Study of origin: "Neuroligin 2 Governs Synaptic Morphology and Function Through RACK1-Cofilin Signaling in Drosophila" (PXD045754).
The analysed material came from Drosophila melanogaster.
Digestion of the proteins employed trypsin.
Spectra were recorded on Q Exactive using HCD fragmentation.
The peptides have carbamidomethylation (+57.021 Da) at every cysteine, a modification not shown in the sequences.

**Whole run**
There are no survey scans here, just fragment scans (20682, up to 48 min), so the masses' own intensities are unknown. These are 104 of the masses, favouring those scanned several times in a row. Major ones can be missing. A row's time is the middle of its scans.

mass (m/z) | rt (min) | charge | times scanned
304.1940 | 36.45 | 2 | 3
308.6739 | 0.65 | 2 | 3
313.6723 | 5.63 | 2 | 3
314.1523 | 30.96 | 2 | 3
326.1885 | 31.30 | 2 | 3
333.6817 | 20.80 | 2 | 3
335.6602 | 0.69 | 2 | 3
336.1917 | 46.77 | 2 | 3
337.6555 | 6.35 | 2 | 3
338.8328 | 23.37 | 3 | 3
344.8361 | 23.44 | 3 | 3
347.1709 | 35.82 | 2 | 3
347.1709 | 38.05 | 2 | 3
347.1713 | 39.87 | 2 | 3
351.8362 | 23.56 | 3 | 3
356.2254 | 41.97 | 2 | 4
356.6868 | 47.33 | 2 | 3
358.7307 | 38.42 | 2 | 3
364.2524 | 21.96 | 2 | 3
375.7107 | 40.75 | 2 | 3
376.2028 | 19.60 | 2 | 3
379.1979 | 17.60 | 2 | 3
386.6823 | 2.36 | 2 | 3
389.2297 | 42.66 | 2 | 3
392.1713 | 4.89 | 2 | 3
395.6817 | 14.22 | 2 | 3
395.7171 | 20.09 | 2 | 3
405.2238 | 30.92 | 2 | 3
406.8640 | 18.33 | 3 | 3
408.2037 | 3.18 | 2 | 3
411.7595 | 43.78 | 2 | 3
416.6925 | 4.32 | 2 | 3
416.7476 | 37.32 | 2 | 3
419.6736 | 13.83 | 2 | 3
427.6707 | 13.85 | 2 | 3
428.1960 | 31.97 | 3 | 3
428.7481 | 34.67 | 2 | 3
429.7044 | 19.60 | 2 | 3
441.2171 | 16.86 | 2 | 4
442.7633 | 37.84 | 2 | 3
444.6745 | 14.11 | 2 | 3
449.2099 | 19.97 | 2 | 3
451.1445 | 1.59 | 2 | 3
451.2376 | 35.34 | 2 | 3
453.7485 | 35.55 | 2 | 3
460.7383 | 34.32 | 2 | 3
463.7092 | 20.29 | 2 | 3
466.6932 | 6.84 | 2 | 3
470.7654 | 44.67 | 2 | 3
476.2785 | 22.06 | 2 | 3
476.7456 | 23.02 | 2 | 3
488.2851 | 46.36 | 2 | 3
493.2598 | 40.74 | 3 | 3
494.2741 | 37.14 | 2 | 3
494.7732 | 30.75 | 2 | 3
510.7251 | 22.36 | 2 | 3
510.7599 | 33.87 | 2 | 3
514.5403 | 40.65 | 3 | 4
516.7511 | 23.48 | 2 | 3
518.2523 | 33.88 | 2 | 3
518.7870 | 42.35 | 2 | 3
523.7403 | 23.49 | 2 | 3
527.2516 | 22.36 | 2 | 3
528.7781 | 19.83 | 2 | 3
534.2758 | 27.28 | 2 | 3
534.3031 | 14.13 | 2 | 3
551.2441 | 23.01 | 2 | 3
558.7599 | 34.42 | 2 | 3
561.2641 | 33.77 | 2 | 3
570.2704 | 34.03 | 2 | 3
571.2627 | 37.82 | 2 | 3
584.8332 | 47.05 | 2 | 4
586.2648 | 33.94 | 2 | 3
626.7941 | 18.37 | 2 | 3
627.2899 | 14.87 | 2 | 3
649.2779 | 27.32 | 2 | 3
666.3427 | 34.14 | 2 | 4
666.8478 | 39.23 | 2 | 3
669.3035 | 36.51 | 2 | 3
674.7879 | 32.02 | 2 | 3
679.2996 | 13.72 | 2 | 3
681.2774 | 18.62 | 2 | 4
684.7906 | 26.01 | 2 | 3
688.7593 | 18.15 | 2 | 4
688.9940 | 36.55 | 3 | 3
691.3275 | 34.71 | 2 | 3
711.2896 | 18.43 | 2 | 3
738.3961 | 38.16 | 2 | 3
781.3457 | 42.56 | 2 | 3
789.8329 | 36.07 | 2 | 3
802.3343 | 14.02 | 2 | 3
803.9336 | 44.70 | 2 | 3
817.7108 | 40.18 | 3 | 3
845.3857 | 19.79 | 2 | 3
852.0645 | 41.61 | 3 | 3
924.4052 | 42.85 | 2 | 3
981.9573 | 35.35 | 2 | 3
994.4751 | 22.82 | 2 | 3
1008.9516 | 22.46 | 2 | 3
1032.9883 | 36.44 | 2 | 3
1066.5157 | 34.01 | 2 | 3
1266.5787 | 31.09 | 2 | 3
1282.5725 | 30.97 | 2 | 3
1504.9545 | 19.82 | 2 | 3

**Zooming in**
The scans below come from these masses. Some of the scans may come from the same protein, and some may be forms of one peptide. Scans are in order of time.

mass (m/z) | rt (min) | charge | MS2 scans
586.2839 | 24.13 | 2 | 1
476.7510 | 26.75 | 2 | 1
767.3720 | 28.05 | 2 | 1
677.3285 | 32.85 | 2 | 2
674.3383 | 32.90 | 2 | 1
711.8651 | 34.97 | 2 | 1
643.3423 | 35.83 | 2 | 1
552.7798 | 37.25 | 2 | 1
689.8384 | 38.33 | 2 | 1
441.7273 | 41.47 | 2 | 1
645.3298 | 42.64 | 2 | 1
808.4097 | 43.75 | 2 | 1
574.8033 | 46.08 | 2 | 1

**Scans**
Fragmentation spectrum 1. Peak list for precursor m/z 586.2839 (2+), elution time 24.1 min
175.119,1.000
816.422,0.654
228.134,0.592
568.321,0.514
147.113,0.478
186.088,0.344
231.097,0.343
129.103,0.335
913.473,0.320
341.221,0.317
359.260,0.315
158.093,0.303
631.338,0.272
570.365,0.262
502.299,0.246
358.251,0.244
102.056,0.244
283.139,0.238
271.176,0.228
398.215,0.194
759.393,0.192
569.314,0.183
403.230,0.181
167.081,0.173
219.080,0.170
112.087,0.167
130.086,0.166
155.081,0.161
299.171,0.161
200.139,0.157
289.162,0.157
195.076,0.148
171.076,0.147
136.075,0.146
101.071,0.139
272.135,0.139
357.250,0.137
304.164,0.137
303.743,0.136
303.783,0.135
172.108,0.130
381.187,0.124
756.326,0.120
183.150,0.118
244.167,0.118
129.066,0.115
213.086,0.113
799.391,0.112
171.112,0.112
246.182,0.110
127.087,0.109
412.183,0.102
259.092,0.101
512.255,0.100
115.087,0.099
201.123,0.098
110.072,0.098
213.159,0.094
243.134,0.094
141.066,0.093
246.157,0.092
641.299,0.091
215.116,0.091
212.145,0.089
Fragment annotation: y1 = 175.12, y2 = 304.16, y3 = 403.23, y4 = 502.30, y5 = 631.34, y6 = 759.39, y7 = 816.42, y8 = 913.47, b2 = 259.09, y1-NH3 = 158.09, y7-NH3 = 799.39, a1 = 102.06, a2 = 231.10, int(PGQ) = 283.14, int(EPGQ) = 412.18, imm(Q) = 101.07, imm(R-NH3) = 112.09
Candidates, best first:
  EEPGQEVVER: high, 99%
Protein: Fatty acyl-CoA reductase (CG32919, Q9VG87)

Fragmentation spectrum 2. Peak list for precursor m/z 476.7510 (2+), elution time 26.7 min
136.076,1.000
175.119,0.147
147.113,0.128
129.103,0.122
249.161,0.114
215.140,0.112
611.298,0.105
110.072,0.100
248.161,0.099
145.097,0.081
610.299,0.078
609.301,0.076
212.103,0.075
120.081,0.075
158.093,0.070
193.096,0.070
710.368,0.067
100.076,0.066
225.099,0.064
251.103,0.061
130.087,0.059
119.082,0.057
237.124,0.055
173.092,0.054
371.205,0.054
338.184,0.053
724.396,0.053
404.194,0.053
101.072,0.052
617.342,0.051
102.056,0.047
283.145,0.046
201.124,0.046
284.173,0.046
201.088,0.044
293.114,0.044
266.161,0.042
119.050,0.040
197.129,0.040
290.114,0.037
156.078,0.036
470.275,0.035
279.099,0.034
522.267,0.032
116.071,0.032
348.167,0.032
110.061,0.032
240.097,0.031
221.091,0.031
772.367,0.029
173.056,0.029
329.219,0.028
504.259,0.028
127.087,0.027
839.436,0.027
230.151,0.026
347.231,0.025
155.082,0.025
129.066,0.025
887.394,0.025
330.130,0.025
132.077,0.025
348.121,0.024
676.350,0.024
Fragment annotation: y1 = 147.11, y2 = 284.17, y3 = 371.21, y4 = 470.28, y5 = 617.34, b2 = 173.09, y1-H2O = 129.10, y1-NH3 = 130.09, y2-H2O = 266.16, b2-H2O = 155.08, a2 = 145.10, imm(H) = 110.07, imm(F) = 120.08, imm(Y) = 136.08
Candidates, best first:
  ATYFVSHK: fairly high, 90%
Protein: RE22242p (serp, Q86P23)

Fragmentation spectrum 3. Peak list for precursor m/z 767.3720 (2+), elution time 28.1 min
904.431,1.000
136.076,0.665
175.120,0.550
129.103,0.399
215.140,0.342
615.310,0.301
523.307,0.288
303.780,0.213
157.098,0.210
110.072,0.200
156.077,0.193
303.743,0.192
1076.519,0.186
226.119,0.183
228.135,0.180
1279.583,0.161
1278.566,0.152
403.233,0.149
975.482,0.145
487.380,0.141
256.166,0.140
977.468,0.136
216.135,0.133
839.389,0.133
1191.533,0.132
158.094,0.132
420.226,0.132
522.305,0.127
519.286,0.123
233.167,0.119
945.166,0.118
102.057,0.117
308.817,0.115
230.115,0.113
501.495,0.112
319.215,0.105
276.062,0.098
Fragment annotation: y1 = 175.12, y4 = 420.23, y5 = 519.29, y8 = 904.43, y9 = 975.48, y10 = 1076.52, y11 = 1191.53, y12 = 1278.57, b2 = 157.10, b3 = 256.17, y1-NH3 = 158.09, a2 = 129.10, int(PQ) = 226.12
Candidates, best first:
  GVVSDTAPQCVSSAR: high, 99%
Protein: 2-hydroxyacyl-CoA lyase (Hacl, Q7K3B7)

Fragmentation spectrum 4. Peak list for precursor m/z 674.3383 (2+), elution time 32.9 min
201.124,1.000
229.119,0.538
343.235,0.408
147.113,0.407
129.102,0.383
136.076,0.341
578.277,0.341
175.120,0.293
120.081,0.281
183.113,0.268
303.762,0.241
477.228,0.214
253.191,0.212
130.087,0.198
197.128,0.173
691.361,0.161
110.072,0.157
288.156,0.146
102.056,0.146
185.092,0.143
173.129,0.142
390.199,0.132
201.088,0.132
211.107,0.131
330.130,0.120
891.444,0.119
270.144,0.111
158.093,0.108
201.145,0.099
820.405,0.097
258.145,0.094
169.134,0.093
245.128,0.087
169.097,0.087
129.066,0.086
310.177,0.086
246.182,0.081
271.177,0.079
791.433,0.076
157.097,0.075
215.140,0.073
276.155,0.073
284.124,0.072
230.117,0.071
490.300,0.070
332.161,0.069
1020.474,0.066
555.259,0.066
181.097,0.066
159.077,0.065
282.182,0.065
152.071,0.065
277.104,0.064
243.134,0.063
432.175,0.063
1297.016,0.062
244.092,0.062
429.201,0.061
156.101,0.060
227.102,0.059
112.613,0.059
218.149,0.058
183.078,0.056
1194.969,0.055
Fragment annotation: y1 = 147.11, y2 = 276.16, y3 = 390.20, y4 = 477.23, y5 = 578.28, y6 = 691.36, y7 = 820.41, y8 = 891.44, y9 = 1020.47, b2 = 229.12, y1-H2O = 129.10, y1-NH3 = 130.09, y2-H2O = 258.15, b2-H2O = 211.11, b3-H2O = 310.18, a1 = 102.06, a2 = 201.12, int(EAE) = 330.13, int(VEAE) = 429.20, int(TSNE) = 432.18
Candidates, best first:
  EVVEAEITSNEK: high, 99%
Protein: Entomoglyceroporin 4, isoform F (Eglp4, A0A0B4KFZ1)

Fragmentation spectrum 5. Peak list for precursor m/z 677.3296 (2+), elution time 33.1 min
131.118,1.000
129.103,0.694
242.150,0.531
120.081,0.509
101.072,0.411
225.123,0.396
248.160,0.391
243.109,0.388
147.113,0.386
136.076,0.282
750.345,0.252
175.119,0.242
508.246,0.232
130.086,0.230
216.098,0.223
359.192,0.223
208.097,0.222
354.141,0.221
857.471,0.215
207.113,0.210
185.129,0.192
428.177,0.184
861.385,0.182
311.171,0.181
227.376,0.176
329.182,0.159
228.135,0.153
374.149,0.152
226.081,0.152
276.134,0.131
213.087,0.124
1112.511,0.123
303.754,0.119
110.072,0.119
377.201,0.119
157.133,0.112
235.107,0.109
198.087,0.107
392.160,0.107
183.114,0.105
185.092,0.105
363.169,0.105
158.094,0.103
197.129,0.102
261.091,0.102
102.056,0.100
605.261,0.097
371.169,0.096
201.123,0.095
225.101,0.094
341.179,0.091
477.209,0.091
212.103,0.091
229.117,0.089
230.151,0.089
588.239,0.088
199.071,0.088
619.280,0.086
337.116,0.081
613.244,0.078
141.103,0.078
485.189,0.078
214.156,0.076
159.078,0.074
Fragment annotation: y1 = 147.11, y2 = 248.16, y3 = 377.20, y4 = 508.25, y6 = 750.35, y9 = 1112.51, b2 = 242.15, b3 = 329.18, y1-H2O = 129.10, y1-NH3 = 130.09, y2-H2O = 230.15, y3-H2O = 359.19, y5-NH3 = 619.28, y7-NH3 = 861.39, b2-NH3 = 225.12, b3-H2O = 311.17, a2 = 214.16, int(QSF) = 363.17, int(QNQ) = 371.17, int(NQM) = 374.15, int(SFQN) = 477.21, imm(Q) = 101.07, imm(E) = 102.06, imm(F) = 120.08
Candidates, best first:
  LQSFQNQMETK: high, 99%
Protein: IP02118p (lectin-29Ca-RA, C4XVH0)

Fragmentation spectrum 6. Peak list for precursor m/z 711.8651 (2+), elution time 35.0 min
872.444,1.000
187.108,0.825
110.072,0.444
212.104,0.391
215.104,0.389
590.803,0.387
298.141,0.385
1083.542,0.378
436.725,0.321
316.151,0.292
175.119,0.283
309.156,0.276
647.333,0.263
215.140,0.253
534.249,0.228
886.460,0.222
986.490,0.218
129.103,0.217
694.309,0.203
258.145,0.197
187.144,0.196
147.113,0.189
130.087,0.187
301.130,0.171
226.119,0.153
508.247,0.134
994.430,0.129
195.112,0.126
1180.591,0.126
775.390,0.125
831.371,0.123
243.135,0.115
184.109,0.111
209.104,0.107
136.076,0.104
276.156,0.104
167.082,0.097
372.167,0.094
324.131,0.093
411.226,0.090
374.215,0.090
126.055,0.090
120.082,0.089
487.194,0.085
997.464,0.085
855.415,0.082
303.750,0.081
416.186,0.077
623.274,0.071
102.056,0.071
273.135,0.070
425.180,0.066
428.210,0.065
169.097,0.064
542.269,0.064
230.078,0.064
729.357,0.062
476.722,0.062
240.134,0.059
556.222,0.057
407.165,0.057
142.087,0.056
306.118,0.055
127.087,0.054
Fragment annotation: y1 = 175.12, y3 = 374.22, y4 = 534.25, y5 = 647.33, y6 = 775.39, y7 = 872.44, y7++ = 436.73, y8 = 986.49, y9 = 1083.54, y9++ = 542.27, y10 = 1180.59, y10++ = 590.80, b2 = 243.14, y7-NH3 = 855.42, y7-NH3++ = 428.21, a2 = 215.14, int(PPN) = 309.16, imm(E) = 102.06
Candidates, best first:
  LEPPNPQLCAQR: high, 99%
Protein: LD12305p (Dmel\CG4115, Q9VGA3)
Probably co-isolated: DVTIYHADTMEK, 2+, precursor 711.83. Ions: y1 = 147.11, b2 = 215.10, y2 = 276.16, b3 = 316.15, y4 = 508.25, y5 = 623.27, y6 = 694.31, b6 = 729.36, y7 = 831.37, y8 = 994.43

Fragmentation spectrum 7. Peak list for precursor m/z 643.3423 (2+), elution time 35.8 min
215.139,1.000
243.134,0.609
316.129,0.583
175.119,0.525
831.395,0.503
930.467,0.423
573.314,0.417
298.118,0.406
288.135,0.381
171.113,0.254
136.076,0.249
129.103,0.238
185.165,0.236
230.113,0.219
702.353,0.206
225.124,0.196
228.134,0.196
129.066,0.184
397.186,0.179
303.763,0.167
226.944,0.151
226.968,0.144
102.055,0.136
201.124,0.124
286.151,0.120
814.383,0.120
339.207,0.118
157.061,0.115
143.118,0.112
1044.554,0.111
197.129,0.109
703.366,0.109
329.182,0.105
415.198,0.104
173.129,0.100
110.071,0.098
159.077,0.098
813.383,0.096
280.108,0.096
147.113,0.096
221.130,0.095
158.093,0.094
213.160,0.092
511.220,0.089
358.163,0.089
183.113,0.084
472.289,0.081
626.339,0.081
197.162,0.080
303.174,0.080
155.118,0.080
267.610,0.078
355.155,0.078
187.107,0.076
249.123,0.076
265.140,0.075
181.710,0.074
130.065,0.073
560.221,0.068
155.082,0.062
Fragment annotation: y1 = 175.12, y5 = 573.31, y6 = 702.35, y7 = 831.40, y8 = 930.47, b2 = 243.13, y1-NH3 = 158.09, y2-NH3 = 286.15, y7-H2O = 813.38, b2-H2O = 225.12, a1 = 102.06, a2 = 215.14, int(LV-CO) = 185.17, int(LV) = 213.16, int(VQ) = 228.13, int(VEE) = 358.16
Candidates, best first:
  EILVEEGNVQR: high, 99%
Protein: Serine/threonine-protein phosphatase 4 catalytic subunit (Pp4-19C, O76932)

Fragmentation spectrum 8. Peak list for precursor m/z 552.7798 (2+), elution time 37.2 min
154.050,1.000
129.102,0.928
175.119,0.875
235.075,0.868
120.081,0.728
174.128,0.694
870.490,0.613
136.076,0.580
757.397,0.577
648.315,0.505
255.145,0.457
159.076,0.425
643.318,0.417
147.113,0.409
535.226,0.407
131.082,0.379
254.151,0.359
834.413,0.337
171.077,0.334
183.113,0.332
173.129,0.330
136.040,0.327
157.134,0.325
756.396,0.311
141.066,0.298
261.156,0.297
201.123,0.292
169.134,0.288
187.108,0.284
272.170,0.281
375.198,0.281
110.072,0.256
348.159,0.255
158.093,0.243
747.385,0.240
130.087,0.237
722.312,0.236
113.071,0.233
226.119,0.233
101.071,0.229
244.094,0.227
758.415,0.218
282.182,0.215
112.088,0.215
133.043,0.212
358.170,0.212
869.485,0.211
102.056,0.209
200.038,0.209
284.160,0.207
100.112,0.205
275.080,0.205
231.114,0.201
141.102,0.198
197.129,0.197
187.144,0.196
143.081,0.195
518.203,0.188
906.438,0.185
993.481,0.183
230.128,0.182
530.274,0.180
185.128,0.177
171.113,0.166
Fragment annotation: y1 = 175.12, y2 = 272.17, y5 = 643.32, y6 = 756.40, y7 = 869.49, b2 = 235.08, b3 = 348.16, y1-NH3 = 158.09, y2-NH3 = 255.15, b2-CH4SO = 171.08, b3-CH4SO = 284.16, imm(Q) = 101.07, imm(E) = 102.06, imm(R-NH3) = 112.09, y6 M+1 = 757.40, y7 M+1 = 870.49
Candidates, best first:
  SM[+15.9949]LLNEQPR with an M+1 precursor: high, 99%
Protein: 2-hydroxyacyl-CoA lyase (Hacl, Q7K3B7)

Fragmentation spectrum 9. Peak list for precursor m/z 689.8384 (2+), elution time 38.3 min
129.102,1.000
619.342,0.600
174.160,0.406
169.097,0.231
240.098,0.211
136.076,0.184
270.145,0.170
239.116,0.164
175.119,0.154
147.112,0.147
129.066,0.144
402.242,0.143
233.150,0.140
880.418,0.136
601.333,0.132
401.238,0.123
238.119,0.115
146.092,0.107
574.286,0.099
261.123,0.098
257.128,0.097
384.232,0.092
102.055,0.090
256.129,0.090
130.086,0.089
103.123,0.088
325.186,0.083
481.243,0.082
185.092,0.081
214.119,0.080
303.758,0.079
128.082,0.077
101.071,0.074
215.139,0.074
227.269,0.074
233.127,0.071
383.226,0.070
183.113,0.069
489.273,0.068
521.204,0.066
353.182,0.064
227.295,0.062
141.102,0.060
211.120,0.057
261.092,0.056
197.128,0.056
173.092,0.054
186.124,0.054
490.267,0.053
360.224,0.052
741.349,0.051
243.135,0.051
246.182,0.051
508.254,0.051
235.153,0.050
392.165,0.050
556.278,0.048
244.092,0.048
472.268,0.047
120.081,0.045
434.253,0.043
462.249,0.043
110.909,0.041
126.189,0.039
Fragment annotation: y1 = 147.11, y2 = 246.18, y3 = 360.22, y4 = 489.27, y7 = 880.42, b2 = 257.13, y1-H2O = 129.10, y1-NH3 = 130.09, b2-H2O = 239.12, b2-NH3 = 240.10, b3-NH3 = 353.18, b4-H2O = 481.24, b6-H2O = 741.35, a1 = 101.07, int(PYM) = 392.17, int(EPYM) = 521.20, imm(E) = 102.06, imm(Y) = 136.08
Candidates, best first:
  QQIEPYMENVK: high, 99%
Protein: IP02118p (lectin-29Ca-RA, C4XVH0)

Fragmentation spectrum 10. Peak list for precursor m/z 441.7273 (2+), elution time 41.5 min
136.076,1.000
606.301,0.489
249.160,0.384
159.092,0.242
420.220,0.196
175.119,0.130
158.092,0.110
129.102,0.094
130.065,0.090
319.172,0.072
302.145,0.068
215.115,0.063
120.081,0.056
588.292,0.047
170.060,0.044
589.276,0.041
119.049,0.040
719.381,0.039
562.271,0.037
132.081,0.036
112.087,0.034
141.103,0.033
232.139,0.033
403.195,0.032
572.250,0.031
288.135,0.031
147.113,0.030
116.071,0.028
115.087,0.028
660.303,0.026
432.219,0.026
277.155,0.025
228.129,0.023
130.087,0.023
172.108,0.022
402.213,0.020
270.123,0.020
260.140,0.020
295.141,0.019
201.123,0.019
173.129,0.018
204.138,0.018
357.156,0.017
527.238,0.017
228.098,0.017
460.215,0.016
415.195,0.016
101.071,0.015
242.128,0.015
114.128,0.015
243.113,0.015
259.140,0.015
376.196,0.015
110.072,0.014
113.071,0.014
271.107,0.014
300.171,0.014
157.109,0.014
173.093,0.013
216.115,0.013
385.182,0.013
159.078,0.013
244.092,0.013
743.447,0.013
Fragment annotation: y1 = 175.12, y2 = 232.14, y3 = 319.17, y4 = 420.22, y5 = 606.30, y6 = 719.38, b2 = 277.16, y1-H2O = 157.11, y1-NH3 = 158.09, y2-NH3 = 215.12, y3-NH3 = 302.15, y4-H2O = 402.21, y4-NH3 = 403.20, y5-H2O = 588.29, y5-NH3 = 589.28, y5-NH3++ = 295.14, b2-H2O = 259.14, a2 = 249.16, int(WT-CO) = 260.14, int(WT-H2O) = 270.12, int(WT) = 288.14, int(IW) = 300.17, imm(R-NH3) = 112.09, imm(Y) = 136.08, imm(W) = 159.09
Candidates, best first:
  YIWTSGR: high, 99%
Protein: LD12305p (Dmel\CG4115, Q9VGA3)

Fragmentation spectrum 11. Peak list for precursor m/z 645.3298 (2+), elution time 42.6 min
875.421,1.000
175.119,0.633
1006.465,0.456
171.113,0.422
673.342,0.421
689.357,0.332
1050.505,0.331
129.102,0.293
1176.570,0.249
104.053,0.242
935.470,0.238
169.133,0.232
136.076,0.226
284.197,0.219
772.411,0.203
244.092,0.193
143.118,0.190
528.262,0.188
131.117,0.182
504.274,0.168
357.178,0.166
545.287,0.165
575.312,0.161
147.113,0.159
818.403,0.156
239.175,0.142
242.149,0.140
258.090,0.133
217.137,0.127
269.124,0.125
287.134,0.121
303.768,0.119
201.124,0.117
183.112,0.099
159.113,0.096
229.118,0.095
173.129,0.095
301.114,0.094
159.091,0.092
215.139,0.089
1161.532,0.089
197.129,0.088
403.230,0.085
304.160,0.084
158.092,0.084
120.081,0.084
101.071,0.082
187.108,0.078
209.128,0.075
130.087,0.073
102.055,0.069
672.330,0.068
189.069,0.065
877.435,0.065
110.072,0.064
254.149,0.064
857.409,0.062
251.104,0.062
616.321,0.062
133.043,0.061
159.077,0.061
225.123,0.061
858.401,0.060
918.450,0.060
Fragment annotation: y1 = 175.12, y2 = 304.16, y3 = 403.23, y4 = 504.27, y5 = 575.31, y6 = 689.36, y7 = 818.40, y8 = 875.42, y9 = 1006.47, y11 = 1176.57, b2 = 171.11, b3 = 284.20, y1-NH3 = 158.09, y2-NH3 = 287.13, y6-NH3 = 672.33, y8-H2O = 857.41, y8-NH3 = 858.40, a2 = 143.12, int(TV-CO) = 173.13, int(TV-H2O) = 183.11, int(MG) = 189.07, int(TV) = 201.12, int(VE) = 229.12, int(EN) = 244.09, int(GEN) = 301.11, imm(E) = 102.06, imm(M) = 104.05
Candidates, best first:
  IGLMGENATVER: high, 99%
Protein: Alanine--glyoxylate aminotransferase (Agxt, Q9W3Z3)

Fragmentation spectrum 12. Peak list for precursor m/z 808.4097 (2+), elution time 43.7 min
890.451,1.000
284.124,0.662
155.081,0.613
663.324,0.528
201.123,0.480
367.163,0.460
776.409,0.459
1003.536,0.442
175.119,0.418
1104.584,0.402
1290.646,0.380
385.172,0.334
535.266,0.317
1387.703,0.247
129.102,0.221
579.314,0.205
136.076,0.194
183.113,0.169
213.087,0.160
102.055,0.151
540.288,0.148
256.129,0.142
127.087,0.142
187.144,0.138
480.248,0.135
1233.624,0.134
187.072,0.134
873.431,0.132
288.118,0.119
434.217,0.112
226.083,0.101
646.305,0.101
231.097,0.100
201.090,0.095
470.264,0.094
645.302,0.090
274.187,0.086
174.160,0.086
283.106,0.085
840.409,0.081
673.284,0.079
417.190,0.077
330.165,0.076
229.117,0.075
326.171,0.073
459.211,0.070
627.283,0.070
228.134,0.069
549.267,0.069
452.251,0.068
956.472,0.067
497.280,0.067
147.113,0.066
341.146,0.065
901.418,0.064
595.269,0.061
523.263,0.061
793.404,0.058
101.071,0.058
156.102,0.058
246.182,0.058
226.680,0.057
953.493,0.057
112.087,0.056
Fragment annotation: y1 = 175.12, y2 = 274.19, y3 = 434.22, y4 = 535.27, y5 = 663.32, y6 = 776.41, y7 = 890.45, y8 = 1003.54, y9 = 1104.58, y10 = 1233.62, y11 = 1290.65, y12 = 1387.70, b2 = 229.12, b3 = 326.17, b8 = 840.41, b9 = 953.49, y3-NH3 = 417.19, y7-NH3 = 873.43, b6-H2O = 595.27, a1 = 102.06, a2 = 201.12, int(PG-CO) = 127.09, int(PG) = 155.08, int(GE) = 187.07, int(ET-H2O) = 213.09, int(IN) = 228.13, int(ET) = 231.10, int(PGE) = 284.12, int(GET) = 288.12, int(PGET) = 385.17, imm(Q) = 101.07, imm(R-NH3) = 112.09
Candidates, best first:
  EVPGETINLQTCVR: high, 99%
Protein: RE22242p (serp, Q86P23)

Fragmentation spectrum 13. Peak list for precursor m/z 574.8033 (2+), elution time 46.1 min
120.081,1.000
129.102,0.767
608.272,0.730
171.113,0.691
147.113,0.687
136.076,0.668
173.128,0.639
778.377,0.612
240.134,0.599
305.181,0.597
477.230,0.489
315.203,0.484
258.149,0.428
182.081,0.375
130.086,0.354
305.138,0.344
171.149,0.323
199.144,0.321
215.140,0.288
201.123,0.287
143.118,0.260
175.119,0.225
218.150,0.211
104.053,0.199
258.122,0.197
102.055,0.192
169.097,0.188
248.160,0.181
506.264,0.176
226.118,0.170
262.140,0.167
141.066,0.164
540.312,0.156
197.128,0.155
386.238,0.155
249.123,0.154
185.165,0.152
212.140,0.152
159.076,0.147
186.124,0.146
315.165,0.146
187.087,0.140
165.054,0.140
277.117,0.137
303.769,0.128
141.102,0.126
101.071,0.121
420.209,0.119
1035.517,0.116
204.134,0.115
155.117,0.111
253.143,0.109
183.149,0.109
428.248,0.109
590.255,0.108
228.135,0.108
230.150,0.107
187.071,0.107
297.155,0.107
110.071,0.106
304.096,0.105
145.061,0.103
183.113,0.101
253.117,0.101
Fragment annotation: y1 = 147.11, y2 = 248.16, y3 = 305.18, y4 = 420.21, y5 = 477.23, y6 = 608.27, y8 = 778.38, y11 = 1035.52, b2 = 171.11, b3 = 258.15, b5 = 428.25, y1-H2O = 129.10, y1-NH3 = 130.09, y6-H2O = 590.26, b3-H2O = 240.13, a2 = 143.12, a3 = 230.15, int(MGD) = 304.10, int(GSLG) = 315.17, imm(M) = 104.05
Candidates, best first:
  LGSLGIMGDGTK: high, 99%
Protein: GH04232p (CT16527, Q9VPZ5)

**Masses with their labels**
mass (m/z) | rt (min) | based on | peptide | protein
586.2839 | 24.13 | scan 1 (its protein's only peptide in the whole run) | EEPGQEVVER | Fatty acyl-CoA reductase (Q9VG87) (rests on one peptide)
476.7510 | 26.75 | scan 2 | ATYFVSHK | serp
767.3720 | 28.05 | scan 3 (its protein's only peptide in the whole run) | GVVSDTAPQCVSSAR | Hacl (rests on one peptide)
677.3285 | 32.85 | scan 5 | LQSFQNQMETK | lectin-29Ca-RA
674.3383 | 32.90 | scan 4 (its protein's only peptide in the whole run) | EVVEAEITSNEK | Eglp4 (rests on one peptide)
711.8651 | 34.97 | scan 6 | LEPPNPQLCAQR | LD12305p (Q9VGA3)
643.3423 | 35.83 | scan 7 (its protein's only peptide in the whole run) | EILVEEGNVQR | Pp4-19C (rests on one peptide)
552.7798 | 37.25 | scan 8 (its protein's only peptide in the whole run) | SM[+15.9949]LLNEQPR with an M+1 precursor | Hacl (rests on one peptide)
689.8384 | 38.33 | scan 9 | QQIEPYMENVK | lectin-29Ca-RA
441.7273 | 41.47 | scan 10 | YIWTSGR | LD12305p (Q9VGA3)
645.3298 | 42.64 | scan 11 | IGLMGENATVER | Agxt
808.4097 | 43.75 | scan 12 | EVPGETINLQTCVR | serp
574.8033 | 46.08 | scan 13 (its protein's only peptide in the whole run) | LGSLGIMGDGTK | GH04232p (Q9VPZ5) (rests on one peptide)

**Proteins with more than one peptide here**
- Scans 2 and 12: 2 peptides of RE22242p (serp, Q86P23). These scans cover residues 236-243 and 511-524 of its 541 residues.
- Scans 3 and 8: 2 peptides of 2-hydroxyacyl-CoA lyase (Hacl, Q7K3B7). These scans cover residues 242-256 and 397-405 of its 568 residues.
- Scans 5 and 9: 2 peptides of IP02118p (lectin-29Ca-RA, C4XVH0). These scans cover residues 84-94 and 100-110 of its 240 residues.
- Scans 6 and 10: 2 peptides of LD12305p (Dmel\CG4115, Q9VGA3). These scans cover residues 27-38 and 103-109 of its 220 residues.